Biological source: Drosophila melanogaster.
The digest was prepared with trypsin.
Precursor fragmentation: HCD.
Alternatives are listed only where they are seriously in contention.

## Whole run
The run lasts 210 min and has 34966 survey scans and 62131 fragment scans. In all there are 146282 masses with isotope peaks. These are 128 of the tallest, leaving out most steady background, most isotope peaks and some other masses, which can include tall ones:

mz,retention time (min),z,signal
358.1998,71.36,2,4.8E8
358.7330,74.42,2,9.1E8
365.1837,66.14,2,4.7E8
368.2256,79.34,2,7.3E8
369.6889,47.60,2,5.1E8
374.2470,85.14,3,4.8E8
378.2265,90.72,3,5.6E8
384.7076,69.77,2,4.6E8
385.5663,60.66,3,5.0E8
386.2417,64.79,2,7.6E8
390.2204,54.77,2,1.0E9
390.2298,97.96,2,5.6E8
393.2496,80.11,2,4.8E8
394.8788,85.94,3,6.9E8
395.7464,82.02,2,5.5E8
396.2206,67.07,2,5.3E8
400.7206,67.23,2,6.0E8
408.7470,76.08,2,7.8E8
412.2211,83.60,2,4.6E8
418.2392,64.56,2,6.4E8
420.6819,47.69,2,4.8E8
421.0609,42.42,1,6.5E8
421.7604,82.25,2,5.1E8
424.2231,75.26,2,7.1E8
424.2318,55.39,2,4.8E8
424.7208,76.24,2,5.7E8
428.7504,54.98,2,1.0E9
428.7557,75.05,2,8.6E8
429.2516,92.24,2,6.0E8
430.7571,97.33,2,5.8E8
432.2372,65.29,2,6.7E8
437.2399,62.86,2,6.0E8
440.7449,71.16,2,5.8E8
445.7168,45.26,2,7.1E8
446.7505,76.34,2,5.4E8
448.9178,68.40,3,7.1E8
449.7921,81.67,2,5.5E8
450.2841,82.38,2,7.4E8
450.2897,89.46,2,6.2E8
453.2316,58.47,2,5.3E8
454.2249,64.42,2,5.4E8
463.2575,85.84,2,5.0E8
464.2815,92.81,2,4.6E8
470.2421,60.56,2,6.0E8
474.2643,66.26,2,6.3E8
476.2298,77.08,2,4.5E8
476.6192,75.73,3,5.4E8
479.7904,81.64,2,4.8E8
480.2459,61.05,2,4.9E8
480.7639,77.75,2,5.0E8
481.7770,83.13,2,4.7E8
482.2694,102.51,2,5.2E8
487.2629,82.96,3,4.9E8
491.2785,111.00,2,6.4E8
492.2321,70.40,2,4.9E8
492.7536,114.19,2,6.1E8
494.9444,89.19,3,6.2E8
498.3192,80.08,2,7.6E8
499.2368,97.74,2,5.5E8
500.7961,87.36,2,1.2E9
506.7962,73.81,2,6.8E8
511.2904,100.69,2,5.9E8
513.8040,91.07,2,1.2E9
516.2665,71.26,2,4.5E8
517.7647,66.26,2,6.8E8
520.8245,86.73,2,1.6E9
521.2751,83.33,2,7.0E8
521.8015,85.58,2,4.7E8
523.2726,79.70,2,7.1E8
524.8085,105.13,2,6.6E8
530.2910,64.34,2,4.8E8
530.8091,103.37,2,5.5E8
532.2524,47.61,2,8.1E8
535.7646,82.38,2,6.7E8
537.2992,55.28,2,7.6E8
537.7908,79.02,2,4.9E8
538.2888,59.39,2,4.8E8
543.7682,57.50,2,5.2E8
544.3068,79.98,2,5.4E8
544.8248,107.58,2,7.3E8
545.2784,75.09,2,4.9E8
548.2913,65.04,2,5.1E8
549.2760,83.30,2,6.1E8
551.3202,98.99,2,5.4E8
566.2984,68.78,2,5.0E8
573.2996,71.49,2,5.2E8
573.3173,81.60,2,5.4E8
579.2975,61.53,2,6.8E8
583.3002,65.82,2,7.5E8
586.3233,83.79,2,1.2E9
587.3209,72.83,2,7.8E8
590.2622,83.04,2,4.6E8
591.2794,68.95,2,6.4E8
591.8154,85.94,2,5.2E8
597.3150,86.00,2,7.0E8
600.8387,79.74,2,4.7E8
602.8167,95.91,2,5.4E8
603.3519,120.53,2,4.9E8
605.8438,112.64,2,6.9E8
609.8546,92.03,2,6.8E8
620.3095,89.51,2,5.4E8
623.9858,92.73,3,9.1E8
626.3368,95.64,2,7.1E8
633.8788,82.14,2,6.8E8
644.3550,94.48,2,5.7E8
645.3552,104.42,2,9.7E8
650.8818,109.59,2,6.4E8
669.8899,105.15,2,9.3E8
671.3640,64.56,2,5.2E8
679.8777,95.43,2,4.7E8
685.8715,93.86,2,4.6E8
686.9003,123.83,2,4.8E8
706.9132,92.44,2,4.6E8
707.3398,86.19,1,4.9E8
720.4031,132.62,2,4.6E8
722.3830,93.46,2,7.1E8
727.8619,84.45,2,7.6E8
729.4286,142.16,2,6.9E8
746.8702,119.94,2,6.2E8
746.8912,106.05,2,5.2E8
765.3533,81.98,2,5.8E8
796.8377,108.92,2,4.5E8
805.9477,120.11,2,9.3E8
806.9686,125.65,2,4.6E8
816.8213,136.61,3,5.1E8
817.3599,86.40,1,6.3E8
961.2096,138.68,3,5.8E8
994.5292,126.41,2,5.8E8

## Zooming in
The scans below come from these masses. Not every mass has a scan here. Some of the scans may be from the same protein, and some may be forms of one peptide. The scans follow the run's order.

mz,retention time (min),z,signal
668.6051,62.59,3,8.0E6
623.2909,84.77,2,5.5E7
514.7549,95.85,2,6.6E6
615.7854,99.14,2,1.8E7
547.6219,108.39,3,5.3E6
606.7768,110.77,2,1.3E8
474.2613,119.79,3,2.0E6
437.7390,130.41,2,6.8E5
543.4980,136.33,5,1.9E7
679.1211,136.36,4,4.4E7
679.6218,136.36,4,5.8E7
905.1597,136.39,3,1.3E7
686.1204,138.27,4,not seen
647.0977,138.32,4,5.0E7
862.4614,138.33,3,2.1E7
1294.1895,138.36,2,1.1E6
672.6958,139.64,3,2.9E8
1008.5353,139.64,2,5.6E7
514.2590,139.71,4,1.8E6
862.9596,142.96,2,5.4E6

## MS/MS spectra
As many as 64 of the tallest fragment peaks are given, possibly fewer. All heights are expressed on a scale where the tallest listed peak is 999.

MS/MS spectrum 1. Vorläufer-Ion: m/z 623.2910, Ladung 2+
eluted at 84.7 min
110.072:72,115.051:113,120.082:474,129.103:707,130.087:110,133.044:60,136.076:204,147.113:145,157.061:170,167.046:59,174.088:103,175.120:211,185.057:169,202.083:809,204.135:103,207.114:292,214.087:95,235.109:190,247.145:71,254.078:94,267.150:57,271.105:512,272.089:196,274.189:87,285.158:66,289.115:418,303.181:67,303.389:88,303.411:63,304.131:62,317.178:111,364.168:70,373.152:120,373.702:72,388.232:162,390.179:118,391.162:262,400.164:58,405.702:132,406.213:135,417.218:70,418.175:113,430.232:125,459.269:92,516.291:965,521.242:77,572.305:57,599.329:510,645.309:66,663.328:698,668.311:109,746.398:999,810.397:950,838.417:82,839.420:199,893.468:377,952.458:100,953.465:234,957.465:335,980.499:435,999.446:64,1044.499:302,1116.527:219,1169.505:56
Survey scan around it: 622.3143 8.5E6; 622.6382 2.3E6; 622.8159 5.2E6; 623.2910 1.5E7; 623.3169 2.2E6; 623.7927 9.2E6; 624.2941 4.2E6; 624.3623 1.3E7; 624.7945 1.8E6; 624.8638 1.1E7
Possible peptides:
#1 SNSFFM(+15.99)GANVR: confident
Explained peaks:
y7-CH4SO: 746.398
y5: 516.291
y7: 810.397
b2: 202.083
y6: 663.328
b3-H2O: 271.105
y6-CH4SO: 599.329
immonium F: 120.082
y9-CH4SO: 980.499
b3: 289.115
y8-CH4SO: 893.468
y8: 957.465
y9: 1044.499
SF-CO internal: 207.114
y1: 175.120
b3-NH3: 272.089
SF internal: 235.109
b2-NH3: 185.057
y3: 388.232
y7++: 405.702
b4-H2O: 418.175
a2: 174.088
y4: 459.269
y2: 274.189
y7-CH4SO++: 373.702
ANV internal: 285.158
Looks chimeric with: KYNGIFDC(+57.02)VK (2+, m/z 622.31): y1 147.113, b3 406.213, y4 521.242, y5 668.311, b7 838.417, y8 952.458

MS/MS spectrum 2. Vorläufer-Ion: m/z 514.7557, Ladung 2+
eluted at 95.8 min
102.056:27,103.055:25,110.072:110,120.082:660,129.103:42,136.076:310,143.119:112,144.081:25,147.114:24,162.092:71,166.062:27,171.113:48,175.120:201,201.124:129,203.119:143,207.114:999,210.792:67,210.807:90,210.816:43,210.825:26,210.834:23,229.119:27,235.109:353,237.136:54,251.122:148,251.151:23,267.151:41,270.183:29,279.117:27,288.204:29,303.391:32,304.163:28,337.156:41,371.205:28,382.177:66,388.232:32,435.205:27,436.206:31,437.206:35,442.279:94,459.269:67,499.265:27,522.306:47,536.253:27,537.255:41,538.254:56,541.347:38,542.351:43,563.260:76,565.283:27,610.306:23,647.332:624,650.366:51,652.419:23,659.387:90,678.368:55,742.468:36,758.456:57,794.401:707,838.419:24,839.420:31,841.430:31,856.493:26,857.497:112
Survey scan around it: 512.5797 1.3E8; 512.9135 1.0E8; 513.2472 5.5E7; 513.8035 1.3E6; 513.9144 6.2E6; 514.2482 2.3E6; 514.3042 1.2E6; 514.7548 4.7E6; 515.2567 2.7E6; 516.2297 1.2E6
Relative to scan 1, the neutral mass is about 217.07 Da lighter. Recurring here: that scan's y1, y3 and y4.
Possible peptides:
#1 SFFMGANVR: probable
Explained peaks:
a2: 207.114
y7: 794.401
immonium F: 120.082
y6: 647.332
b2: 235.109
y1: 175.120
FM-CO internal: 251.122
y4: 459.269
b3: 382.177
y3: 388.232
y3-NH3: 371.205
FM internal: 279.117
y5-NH3: 499.265

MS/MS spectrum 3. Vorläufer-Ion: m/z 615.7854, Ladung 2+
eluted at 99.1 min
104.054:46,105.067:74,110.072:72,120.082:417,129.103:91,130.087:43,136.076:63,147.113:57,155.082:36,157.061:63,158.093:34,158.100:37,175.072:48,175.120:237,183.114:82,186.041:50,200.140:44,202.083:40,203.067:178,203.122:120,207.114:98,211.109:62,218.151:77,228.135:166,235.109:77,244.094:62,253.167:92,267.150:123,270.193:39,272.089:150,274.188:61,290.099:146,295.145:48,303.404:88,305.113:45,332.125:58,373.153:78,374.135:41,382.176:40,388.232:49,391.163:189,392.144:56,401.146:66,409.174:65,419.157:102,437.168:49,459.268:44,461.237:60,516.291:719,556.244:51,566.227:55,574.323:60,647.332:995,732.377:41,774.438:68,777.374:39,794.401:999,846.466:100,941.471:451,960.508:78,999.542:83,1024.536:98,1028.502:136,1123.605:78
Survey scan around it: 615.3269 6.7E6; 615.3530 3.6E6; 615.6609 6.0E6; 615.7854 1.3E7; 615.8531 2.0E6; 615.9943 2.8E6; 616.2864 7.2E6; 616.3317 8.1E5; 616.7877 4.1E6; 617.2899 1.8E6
Relative to scan 1, this peptide measures about 15.01 Da lighter. Recurring here: that scan's y1, y2, y3, y4 and y5.
Possible peptides:
#1 SN(+0.98)SFFMGANVR: probable
Explained peaks:
y7: 794.401
y6: 647.332
y5: 516.291
y8: 941.471
immonium F: 120.082
y1: 175.120
b2: 203.067
b3-H2O: 272.089
b3: 290.099
y9: 1028.502
FF-CO internal: 267.150
b4-H2O: 419.157
SF-CO internal: 207.114
SF internal: 235.109
a4: 409.174
y2: 274.188
b5-H2O: 566.227
b2-NH3: 186.041
b4: 437.168
y3: 388.232
FF internal: 295.145
a2: 175.072
immonium M: 104.054
y4: 459.268
SFF internal: 382.176
y7-NH3: 777.374
y1-NH3: 158.093

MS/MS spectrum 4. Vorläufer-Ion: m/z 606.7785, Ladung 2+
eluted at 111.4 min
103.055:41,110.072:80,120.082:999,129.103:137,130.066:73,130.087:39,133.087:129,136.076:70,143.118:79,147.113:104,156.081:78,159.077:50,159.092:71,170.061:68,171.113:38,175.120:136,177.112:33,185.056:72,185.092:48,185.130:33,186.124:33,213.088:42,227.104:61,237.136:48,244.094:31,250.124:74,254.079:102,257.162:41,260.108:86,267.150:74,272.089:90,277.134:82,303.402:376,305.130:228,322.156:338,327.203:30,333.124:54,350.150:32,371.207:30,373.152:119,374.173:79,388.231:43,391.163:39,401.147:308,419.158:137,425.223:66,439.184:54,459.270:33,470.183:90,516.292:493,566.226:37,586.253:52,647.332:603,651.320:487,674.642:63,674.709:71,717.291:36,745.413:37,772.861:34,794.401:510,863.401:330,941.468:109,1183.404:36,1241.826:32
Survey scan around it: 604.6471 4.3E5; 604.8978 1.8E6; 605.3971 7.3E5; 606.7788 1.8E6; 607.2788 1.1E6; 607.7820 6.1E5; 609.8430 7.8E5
Compared with scan 3, the neutral mass is about 18.01 Da lighter. Recurring here: scan 3's y1, y3, y4, y5, y6, y7 and y8. Shifted by that mass: that scan's b2 to 185.056, b3 to 272.089, b4 to 419.158.
Possible peptides:
#1 SN(-17.03)SFFMGANVR: likely
Explained peaks:
immonium F: 120.082
y6: 647.332
y7: 794.401
y5: 516.292
b4-H2O: 401.147
b4: 419.158
y1: 175.120
y8: 941.468
b3-H2O: 254.079
b3: 272.089
MGA internal: 260.108
b2: 185.056
y3: 388.231
y2-NH3: 257.162
a4: 391.163
b5: 566.226
y4: 459.270
a3: 244.094
y3-NH3: 371.207

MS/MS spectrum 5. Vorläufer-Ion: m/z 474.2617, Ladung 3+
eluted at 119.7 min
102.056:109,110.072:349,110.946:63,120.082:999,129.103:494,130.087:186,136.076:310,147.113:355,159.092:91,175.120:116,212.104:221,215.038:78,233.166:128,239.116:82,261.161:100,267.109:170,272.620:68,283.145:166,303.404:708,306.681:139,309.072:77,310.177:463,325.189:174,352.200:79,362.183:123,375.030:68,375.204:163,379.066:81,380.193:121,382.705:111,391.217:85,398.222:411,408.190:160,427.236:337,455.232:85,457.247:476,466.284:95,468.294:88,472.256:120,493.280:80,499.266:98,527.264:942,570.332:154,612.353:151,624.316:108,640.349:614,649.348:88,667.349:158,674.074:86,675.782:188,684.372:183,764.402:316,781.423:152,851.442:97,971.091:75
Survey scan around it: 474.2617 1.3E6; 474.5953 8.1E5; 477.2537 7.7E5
Possible peptides:
#1 FLHEIPNLFYK: confident
Explained peaks:
immonium F: 120.082
b4: 527.264
b5: 640.349
y1-H2O: 129.103
y3: 457.247
y2: 310.177
b3: 398.222
y1: 147.113
immonium H: 110.072
y6-NH3: 764.402
immonium Y: 136.076
PN internal: 212.104
y1-NH3: 130.087
y5: 684.372
IPN internal: 325.189
HE internal: 267.109
NLF internal: 375.204
y5-NH3: 667.349
y4: 570.332
y6: 781.423
a5: 612.353
a2: 233.166
LHE-H2O internal: 362.183
LHE internal: 380.193
PNLF internal: 472.256
y6-NH3++: 382.705
immonium E: 102.056
b2: 261.161
a4: 499.266
b7: 851.442
y6++: 391.217
HE-CO internal: 239.116
LHEI internal: 493.280

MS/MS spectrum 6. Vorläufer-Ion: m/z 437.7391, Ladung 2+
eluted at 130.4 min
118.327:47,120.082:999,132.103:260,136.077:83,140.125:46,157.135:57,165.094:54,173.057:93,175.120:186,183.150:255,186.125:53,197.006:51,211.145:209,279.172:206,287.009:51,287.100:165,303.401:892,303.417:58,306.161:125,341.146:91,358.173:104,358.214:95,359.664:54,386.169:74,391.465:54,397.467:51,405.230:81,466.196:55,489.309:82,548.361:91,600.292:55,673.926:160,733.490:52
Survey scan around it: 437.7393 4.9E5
Possible peptides:
#1 GDNVPIFL: confident
Explained peaks:
immonium F: 120.082
y1: 132.103
y2: 279.172
b3: 287.100
a4: 358.173
PIF internal: 358.214
b2: 173.057
y4: 489.309
b4: 386.169
b5-NH3: 466.196

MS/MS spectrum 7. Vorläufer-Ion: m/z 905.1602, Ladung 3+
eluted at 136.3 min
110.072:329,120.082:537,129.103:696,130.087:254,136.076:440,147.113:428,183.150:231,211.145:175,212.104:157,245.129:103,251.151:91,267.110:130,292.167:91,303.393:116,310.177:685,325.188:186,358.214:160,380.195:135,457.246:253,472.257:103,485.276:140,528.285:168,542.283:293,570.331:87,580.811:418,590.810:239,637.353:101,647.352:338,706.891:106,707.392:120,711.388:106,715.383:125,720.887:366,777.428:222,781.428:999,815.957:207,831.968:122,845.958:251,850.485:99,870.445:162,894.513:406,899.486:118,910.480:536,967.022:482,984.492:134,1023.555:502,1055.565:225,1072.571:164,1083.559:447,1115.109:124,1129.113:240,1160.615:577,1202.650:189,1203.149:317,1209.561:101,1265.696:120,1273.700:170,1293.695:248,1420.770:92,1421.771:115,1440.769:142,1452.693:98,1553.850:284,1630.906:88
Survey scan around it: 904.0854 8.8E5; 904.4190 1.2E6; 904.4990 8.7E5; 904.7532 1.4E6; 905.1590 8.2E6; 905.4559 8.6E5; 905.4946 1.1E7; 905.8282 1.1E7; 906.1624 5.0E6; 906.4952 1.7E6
Against scan 5, the neutral mass is about 1292.70 Da heavier. The peaks in common include scan 5's y1, y2, y3, y4 and y6. Shifted by that mass: scan 5's b2 to 1553.850 (b15 here).
Possible peptides:
#1 KAVADGRGDNVPIFLHEIPNLFYK: confident
Explained peaks:
y6: 781.428
y1-H2O: 129.103
y2: 310.177
y9: 1160.615
immonium F: 120.082
b17++: 910.480
y8: 1023.555
b18++: 967.022
b11: 1083.559
immonium Y: 136.076
y1: 147.113
y9++: 580.811
y7: 894.513
b14++: 720.887
b13++: 647.352
immonium H: 110.072
b22++ iso1: 1203.149
b15: 1553.850
y1-NH3: 130.087
y3: 457.246
b16++: 845.958
b13: 1293.695
b21++: 1129.113
b12++: 590.810
PI-CO internal: 183.150
a11: 1055.565
b15++: 777.428
y13++: 815.957
b22++: 1202.650
IPN internal: 325.188
PI internal: 211.145
y10: 1273.700
b20++: 1072.571
b9: 870.445
PIF internal: 358.214
PN internal: 212.104
b14: 1440.769
b5: 485.276
LHE internal: 380.195
b10: 984.492
HE internal: 267.110
y19++: 1115.109
a13: 1265.696
p-NH3+++: 899.486
y11 iso1: 1421.771
PNLF internal: 472.257
y10++: 637.353
y11: 1420.770
LH internal: 251.151
y2-H2O: 292.167
y13: 1630.906
y4: 570.331

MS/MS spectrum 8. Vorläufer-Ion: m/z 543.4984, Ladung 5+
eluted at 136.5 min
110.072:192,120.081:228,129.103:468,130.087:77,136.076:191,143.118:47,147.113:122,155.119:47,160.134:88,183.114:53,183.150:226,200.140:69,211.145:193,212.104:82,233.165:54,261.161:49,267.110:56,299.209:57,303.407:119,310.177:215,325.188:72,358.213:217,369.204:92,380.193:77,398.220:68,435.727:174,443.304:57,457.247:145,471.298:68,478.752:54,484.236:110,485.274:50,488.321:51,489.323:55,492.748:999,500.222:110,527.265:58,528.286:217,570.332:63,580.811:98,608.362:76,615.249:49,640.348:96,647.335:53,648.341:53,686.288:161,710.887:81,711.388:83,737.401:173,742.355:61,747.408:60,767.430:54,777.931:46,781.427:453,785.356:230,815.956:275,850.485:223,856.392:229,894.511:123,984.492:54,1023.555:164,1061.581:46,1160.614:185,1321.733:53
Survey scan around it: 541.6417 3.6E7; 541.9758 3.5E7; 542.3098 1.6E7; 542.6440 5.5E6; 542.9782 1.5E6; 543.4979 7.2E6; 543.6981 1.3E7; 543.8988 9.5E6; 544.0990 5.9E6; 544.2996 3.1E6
The same neutral mass as scan 7, at another charge and at about the same time. Shared peaks include scan 7's y3, y4, y6, y7, y8, y9, y9++ and y13++.
Possible peptides:
#1 KAVADGRGDNVPIFLHEIPNLFYK: confident
Explained peaks:
b10++: 492.748
y1-H2O: 129.103
y6: 781.427
y13++: 815.956
immonium F: 120.081
PI-CO internal: 183.150
PIF internal: 358.213
y2: 310.177
PI internal: 211.145
immonium H: 110.072
immonium Y: 136.076
y9: 1160.614
b9++: 435.727
b8-H2O: 737.401
y8: 1023.555
y3: 457.247
y7: 894.511
y1: 147.113
b10-NH3++: 484.236
y9++: 580.811
b8-H2O++: 369.204
y11++ iso1: 711.388
PN internal: 212.104
y11++: 710.887
y1-NH3: 130.087
LHE internal: 380.193
PIFLH internal: 608.362
IPN internal: 325.188
b2: 200.140
PIFL internal: 471.298
FLH internal: 398.220
y4: 570.332
FLHE internal: 527.265
b3: 299.209
HE internal: 267.110
IF-CO internal: 233.165
y12++: 767.430
b10: 984.492
b2-NH3: 183.114
b5: 485.274
IF internal: 261.161

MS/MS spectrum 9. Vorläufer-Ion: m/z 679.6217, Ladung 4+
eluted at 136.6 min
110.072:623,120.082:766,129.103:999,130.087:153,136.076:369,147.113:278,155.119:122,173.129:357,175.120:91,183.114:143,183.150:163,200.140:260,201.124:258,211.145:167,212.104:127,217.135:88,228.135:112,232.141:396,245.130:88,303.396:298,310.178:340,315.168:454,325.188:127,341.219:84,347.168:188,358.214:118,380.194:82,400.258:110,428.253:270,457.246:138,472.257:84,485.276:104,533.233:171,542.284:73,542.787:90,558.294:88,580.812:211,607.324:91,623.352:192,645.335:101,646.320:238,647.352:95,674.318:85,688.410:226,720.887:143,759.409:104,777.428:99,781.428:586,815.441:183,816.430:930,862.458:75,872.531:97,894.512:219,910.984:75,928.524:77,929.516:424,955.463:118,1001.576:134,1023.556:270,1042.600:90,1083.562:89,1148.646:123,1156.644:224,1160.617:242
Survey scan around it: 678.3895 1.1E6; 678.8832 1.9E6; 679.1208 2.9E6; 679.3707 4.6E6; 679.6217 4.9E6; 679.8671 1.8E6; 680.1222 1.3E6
Possible peptides:
#1 KAVADGRGDNVPIFLHEIPNLFYK picked at isotope +2: confident
Explained peaks:
y1-H2O: 129.103
immonium F: 120.082
immonium H: 110.072
y6: 781.428
immonium Y: 136.076
y2: 310.178
y1: 147.113
y8: 1023.556
b2: 200.140
y9: 1160.617
y7: 894.512
y9++: 580.812
y1-NH3: 130.087
b2-NH3: 183.114
b14++: 720.887
y3: 457.246
IPN internal: 325.188
PIF internal: 358.214
b5: 485.276
b15++: 777.428
b13++: 647.352
b17+++: 607.324
b11: 1083.562
PNLF internal: 472.257
LHE internal: 380.194
y23+++: 862.458

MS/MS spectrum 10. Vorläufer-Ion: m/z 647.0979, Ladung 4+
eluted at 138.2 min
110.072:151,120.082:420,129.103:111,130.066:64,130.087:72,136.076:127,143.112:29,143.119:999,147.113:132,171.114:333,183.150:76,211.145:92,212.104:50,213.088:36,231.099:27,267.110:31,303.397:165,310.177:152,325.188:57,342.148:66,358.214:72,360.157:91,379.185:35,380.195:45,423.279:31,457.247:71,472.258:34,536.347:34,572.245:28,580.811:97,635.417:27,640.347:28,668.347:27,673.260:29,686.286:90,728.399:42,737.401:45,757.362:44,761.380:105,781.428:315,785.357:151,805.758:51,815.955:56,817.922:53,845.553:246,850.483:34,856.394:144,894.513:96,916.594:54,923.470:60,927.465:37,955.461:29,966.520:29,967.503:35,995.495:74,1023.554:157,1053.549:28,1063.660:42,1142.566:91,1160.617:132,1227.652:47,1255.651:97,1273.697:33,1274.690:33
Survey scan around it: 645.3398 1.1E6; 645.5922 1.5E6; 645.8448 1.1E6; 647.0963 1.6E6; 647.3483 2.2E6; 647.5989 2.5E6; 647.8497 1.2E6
Against scan 8, this peptide measures about 128.09 Da lighter. The peaks in common include scan 8's y2, y3, y6, y7, y8, y9, y9++ and y13++. Shifted by that mass: that scan's b3 to 171.114 (b2 here), b10 to 856.394 (b9 here).
Possible peptides:
#1 AVADGRGDNVPIFLHEIPNLFYK: confident
Explained peaks:
a2: 143.119
immonium F: 120.082
b2: 171.114
y6: 781.428
y8: 1023.554
y2: 310.177
immonium H: 110.072
b9: 856.394
y1: 147.113
y9: 1160.617
immonium Y: 136.076
y1-H2O: 129.103
y9++: 580.811
y7: 894.513
PI internal: 211.145
PI-CO internal: 183.150
y1-NH3: 130.087
PIF internal: 358.214
y3: 457.247
IPN internal: 325.188
y13++: 815.955
y21+++: 805.758
PN internal: 212.104
LHE internal: 380.195
PIFLHE internal: 737.401
a10: 927.465
PNLF internal: 472.258
y10 iso1: 1274.690
y10: 1273.697
HE internal: 267.110
b10: 955.461
Looks chimeric with: ETFAPIVYILK (2+, m/z 647.38): b2 231.099, y4 536.347, y5 635.417, y7 845.553, y8 916.594, y9 1063.660

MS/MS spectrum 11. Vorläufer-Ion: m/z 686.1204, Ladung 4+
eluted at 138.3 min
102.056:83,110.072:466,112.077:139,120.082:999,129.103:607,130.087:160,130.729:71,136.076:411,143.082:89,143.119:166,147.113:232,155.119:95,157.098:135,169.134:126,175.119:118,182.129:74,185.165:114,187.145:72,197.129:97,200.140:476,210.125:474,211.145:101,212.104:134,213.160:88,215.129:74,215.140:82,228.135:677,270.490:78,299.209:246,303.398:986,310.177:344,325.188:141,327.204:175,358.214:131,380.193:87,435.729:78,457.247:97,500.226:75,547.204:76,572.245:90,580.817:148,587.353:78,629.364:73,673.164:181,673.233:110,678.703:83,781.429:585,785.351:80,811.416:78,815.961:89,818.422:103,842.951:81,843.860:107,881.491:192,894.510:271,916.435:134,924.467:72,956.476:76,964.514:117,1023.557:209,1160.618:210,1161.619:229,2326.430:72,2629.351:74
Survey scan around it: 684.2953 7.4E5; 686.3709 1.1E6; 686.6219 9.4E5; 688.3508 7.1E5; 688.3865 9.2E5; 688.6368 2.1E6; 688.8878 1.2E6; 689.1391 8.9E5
Possible peptides:
#1 (+27.99)-KAVADGRGDNVPIFLHEIPNLFYK: unlikely
Explained peaks:
immonium F: 120.082
b2: 228.135
a1: 129.103
y6: 781.429
a2: 200.140
b2-H2O: 210.125
immonium H: 110.072
immonium Y: 136.076
y2: 310.177
y7: 894.510
a3: 299.209
y1: 147.113
y9 iso1: 1161.619
y9: 1160.618
y8: 1023.557
b3: 327.204
y1-NH3: 130.087
y9++: 580.817
IPN internal: 325.188
b1: 157.098
PN internal: 212.104
PIF internal: 358.214
VP-CO internal: 169.134
PI internal: 211.145
y3: 457.247
VP internal: 197.129
y13++: 815.961
LHE internal: 380.193
immonium E: 102.056

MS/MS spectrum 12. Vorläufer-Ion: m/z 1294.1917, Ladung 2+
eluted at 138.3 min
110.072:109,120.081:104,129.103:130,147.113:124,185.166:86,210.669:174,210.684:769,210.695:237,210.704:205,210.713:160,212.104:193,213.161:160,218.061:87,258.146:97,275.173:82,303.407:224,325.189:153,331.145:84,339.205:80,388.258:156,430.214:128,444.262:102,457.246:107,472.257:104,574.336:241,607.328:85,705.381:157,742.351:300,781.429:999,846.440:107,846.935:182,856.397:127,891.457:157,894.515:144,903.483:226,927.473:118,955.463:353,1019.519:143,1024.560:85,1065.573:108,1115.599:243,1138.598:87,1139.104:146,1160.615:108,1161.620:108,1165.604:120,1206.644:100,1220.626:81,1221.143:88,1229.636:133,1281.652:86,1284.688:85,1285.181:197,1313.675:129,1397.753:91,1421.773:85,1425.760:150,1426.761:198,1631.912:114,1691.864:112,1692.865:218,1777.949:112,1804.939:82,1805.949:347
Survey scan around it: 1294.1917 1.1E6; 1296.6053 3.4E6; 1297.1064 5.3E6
Possible peptides:
#1 AVADGRGDNVPIFLHEIPNLFYK picked at isotope +2: probable
Explained peaks:
y6: 781.429
b10: 955.463
b17 iso1: 1805.949
b8: 742.351
b16 iso1: 1692.865
b14 iso1: 1426.761
b16++ iso1: 846.935
IPN internal: 325.189
b14: 1425.760
b21++ iso1: 1139.104
y7: 894.515
y1-H2O: 129.103
b9: 856.397
y1: 147.113
b12: 1165.604
a10: 927.473
b16: 1691.864
immonium H: 110.072
y9 iso1: 1161.620
y9: 1160.615
b16++: 846.440
y3: 457.246
PNLF internal: 472.257
immonium F: 120.081
a14: 1397.753
b21++: 1138.598
b17: 1804.939

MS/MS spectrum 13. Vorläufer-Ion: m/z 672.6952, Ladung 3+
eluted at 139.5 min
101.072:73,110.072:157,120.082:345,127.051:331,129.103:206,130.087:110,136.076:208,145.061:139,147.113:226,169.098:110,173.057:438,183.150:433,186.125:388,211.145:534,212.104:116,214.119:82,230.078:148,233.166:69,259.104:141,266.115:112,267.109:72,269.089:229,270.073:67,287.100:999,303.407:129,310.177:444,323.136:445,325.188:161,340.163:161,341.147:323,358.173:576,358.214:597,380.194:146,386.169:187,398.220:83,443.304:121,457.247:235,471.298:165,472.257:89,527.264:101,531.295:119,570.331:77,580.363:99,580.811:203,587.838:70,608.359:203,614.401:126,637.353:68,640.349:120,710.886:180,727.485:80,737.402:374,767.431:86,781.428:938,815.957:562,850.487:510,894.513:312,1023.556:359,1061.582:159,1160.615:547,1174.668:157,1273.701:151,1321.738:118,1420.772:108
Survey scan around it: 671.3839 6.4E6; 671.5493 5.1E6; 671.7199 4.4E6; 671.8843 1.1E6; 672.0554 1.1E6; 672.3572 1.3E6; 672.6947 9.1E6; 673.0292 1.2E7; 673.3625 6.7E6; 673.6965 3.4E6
Compared with scan 10, this peptide measures about 569.30 Da lighter. Recurring here: that scan's y3, y6, y7, y8, y9, y9++, y10 and y13++. Shifted by that mass: that scan's b9 to 287.100 (b3 here), b10 to 386.169 (b4 here).
Possible peptides:
#1 GDNVPIFLHEIPNLFYK: confident
Explained peaks:
b3: 287.100
y6: 781.428
PIF internal: 358.214
a4: 358.173
y13++: 815.957
y9: 1160.615
PI internal: 211.145
y2: 310.177
b2: 173.057
PI-CO internal: 183.150
NV-CO internal: 186.125
PIFLHE internal: 737.402
y8: 1023.556
immonium F: 120.082
y7: 894.513
y3: 457.247
b3-H2O: 269.089
y1: 147.113
immonium Y: 136.076
y1-H2O: 129.103
PIFLH internal: 608.359
y9++: 580.811
b4: 386.169
y11++: 710.886
PIFL internal: 471.298
IPN internal: 325.188
immonium H: 110.072
y10: 1273.701
DN internal: 230.078
LHE internal: 380.194
a3: 259.104
a2: 145.061
PN internal: 212.104
y1-NH3: 130.087
y11: 1420.772
FLHE internal: 527.264
PNLF internal: 472.257
y12++: 767.431
FLH internal: 398.220
NV internal: 214.119
y4: 570.331
HE internal: 267.109
y10++: 637.353
b3-NH3: 270.073

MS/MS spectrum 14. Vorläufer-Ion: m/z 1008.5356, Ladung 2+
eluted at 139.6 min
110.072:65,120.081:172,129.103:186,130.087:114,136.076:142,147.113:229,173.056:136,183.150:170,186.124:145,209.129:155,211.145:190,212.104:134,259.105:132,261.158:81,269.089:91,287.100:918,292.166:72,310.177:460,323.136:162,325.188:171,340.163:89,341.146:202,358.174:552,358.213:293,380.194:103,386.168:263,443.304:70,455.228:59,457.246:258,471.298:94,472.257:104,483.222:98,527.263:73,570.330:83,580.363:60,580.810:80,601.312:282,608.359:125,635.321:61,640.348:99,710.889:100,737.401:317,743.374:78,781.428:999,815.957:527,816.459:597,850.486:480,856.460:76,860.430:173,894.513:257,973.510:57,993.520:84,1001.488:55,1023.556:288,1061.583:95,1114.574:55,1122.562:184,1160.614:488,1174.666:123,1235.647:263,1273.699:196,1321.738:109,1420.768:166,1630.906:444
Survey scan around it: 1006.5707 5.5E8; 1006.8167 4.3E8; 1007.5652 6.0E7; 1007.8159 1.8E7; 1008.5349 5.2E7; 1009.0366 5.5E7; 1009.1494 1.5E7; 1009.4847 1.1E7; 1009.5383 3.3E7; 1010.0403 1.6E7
The same neutral mass as scan 13, at another charge and at about the same time. Recurring here: scan 13's y7, y8, y9, y9++, y10, y11, y11++ and y13++.
Possible peptides:
#1 GDNVPIFLHEIPNLFYK: confident
Explained peaks:
y6: 781.428
b3: 287.100
y13++ iso1: 816.459
a4: 358.174
y13++: 815.957
y9: 1160.614
y2: 310.177
y13: 1630.906
PIFLHE internal: 737.401
PIF internal: 358.213
y8: 1023.556
b4: 386.168
b11: 1235.647
y3: 457.246
y7: 894.513
y1: 147.113
y10: 1273.699
PI internal: 211.145
y1-H2O: 129.103
b10: 1122.562
immonium F: 120.081
IPN internal: 325.188
PI-CO internal: 183.150
y11: 1420.768
immonium Y: 136.076
b2: 173.056
PN internal: 212.104
a3: 259.105
PIFLH internal: 608.359
y1-NH3: 130.087
PNLF internal: 472.257
LHE internal: 380.194
y11++: 710.889
b5: 483.222
PIFL internal: 471.298
b3-H2O: 269.089
b9: 993.520
y4: 570.330
y9++: 580.810
b7: 743.374
b8: 856.460
FLHE internal: 527.263
y2-H2O: 292.166
immonium H: 110.072
PNLFY internal: 635.321
a5: 455.228
Looks chimeric with: GVFHGLENFINEANYMSQIGTTPGWGGK (3+, m/z 1008.82): y3 261.158, y6 601.312, y9 860.430, y10 973.510, b9 1001.488, b10 1114.574

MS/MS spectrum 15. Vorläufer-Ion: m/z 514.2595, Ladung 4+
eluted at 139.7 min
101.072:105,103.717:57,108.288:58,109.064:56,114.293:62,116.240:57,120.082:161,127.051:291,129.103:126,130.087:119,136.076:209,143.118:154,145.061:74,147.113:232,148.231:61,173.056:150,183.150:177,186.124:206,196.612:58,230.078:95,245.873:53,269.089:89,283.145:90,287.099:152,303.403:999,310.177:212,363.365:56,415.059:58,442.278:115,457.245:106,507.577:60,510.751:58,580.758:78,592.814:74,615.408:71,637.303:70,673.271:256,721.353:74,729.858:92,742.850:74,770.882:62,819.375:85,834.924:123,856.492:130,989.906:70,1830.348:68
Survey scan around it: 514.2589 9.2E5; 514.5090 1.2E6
Against scan 13, this peptide measures about 37.95 Da heavier. Recurring here: that scan's b2, b3, y1, y2 and y3. Moved by the same mass, divided by the ion's charge: scan 13's y11++ to 729.858, y13++ to 834.924.
Possible peptides:
#1 GDNVPIFLHEIPNLFYK with a calcium ion in place of two protons (+37.947 Da); the site is not settled: probable
Explained peaks:
y1: 147.113
y2: 310.177
immonium Y: 136.076
immonium F: 120.082
b3: 287.099
b2: 173.056
y1-H2O: 129.103
y13++: 834.924
y1-NH3: 130.087
y3: 457.245
y11++: 729.858
b3-H2O: 269.089
b10++: 580.758
y11-NH3++: 721.353
a2: 145.061
b13++: 742.850
b11++: 637.303

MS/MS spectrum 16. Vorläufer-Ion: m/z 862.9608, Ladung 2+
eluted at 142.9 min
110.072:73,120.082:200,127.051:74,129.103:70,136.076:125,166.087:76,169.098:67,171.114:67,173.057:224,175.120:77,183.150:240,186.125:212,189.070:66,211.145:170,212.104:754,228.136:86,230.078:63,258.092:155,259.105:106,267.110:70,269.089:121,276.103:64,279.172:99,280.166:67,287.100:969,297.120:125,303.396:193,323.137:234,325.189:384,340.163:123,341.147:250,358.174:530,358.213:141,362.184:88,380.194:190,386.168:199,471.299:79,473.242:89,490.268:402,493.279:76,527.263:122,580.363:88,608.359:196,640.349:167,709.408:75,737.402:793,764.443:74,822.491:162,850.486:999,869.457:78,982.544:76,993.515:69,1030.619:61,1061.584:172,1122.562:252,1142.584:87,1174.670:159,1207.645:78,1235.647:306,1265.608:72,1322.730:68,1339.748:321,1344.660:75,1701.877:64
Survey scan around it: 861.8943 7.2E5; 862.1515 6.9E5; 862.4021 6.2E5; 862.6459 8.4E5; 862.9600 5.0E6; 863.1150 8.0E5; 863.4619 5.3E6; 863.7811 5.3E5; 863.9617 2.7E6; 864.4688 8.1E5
Compared with scan 14, this peptide measures about 291.15 Da lighter. The peaks in common include scan 14's b2, b3, b4, b9, b10 and b11. Moved by the same mass: that scan's y4 to 279.172 (y2 here), y6 to 490.268 (y4 here), y9 to 869.457 (y7 here), y10 to 982.544 (y8 here), y13 to 1339.748 (y11 here).
Possible peptides:
#1 GDNVPIFLHEIPNLF: confident
Explained peaks:
b3: 287.100
PIFLHE internal: 737.402
a4: 358.174
y4: 490.268
IPN internal: 325.189
y11: 1339.748
b11: 1235.647
b10: 1122.562
b2: 173.057
immonium F: 120.082
b4: 386.168
PIFLH internal: 608.359
LHE internal: 380.194
PIF internal: 358.213
FLHE internal: 527.263
b3-H2O: 269.089
a3: 259.105
y2: 279.172
y4-NH3: 473.242
LHE-H2O internal: 362.184
PIFL internal: 471.299
a11: 1207.645
y7: 869.457
LHEI internal: 493.279
y8: 982.544
y1: 166.087
immonium H: 110.072
b9: 993.515
y11-NH3: 1322.730

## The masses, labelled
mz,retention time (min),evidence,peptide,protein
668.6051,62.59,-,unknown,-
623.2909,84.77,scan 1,SNSFFM(+15.99)GANVR,GM14349p (Q9VAC1)
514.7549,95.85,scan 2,SFFMGANVR,GM14349p (Q9VAC1)
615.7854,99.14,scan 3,SN(+0.98)SFFMGANVR,GM14349p (Q9VAC1)
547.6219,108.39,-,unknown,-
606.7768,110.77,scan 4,SN(-17.03)SFFMGANVR (uncertain),"GM14349p (Q9VAC1), if the peptide is right"
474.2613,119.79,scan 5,FLHEIPNLFYK,GM14349p (Q9VAC1)
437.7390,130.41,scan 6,GDNVPIFL,GM14349p (Q9VAC1)
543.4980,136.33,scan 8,KAVADGRGDNVPIFLHEIPNLFYK,GM14349p (Q9VAC1)
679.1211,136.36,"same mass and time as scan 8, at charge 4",KAVADGRGDNVPIFLHEIPNLFYK,GM14349p (Q9VAC1)
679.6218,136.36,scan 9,KAVADGRGDNVPIFLHEIPNLFYK picked at isotope +2,GM14349p (Q9VAC1)
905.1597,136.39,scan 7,KAVADGRGDNVPIFLHEIPNLFYK,GM14349p (Q9VAC1)
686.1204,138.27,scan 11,(+27.99)-KAVADGRGDNVPIFLHEIPNLFYK (only a guess),"GM14349p (Q9VAC1), if the peptide is right"
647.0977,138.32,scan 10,AVADGRGDNVPIFLHEIPNLFYK,GM14349p (Q9VAC1)
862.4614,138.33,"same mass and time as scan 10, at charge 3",AVADGRGDNVPIFLHEIPNLFYK,GM14349p (Q9VAC1)
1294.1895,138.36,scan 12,AVADGRGDNVPIFLHEIPNLFYK picked at isotope +2,GM14349p (Q9VAC1)
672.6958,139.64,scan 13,GDNVPIFLHEIPNLFYK,GM14349p (Q9VAC1)
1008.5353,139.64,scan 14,GDNVPIFLHEIPNLFYK,GM14349p (Q9VAC1)
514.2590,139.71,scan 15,GDNVPIFLHEIPNLFYK + a calcium ion in place of two protons (+37.947 Da) (site open),GM14349p (Q9VAC1)
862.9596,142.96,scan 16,GDNVPIFLHEIPNLF,GM14349p (Q9VAC1)

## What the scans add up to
- Scans 1, 2, 3, 5, 6, 7, 8, 9, 10, 12, 13, 14, 15 and 16: 8 peptides of GM14349p (anon-WO0153538.36, Q9VAC1). These scans cover residues 116-150 of its 477 residues. Scans 4 and 11 may belong here too.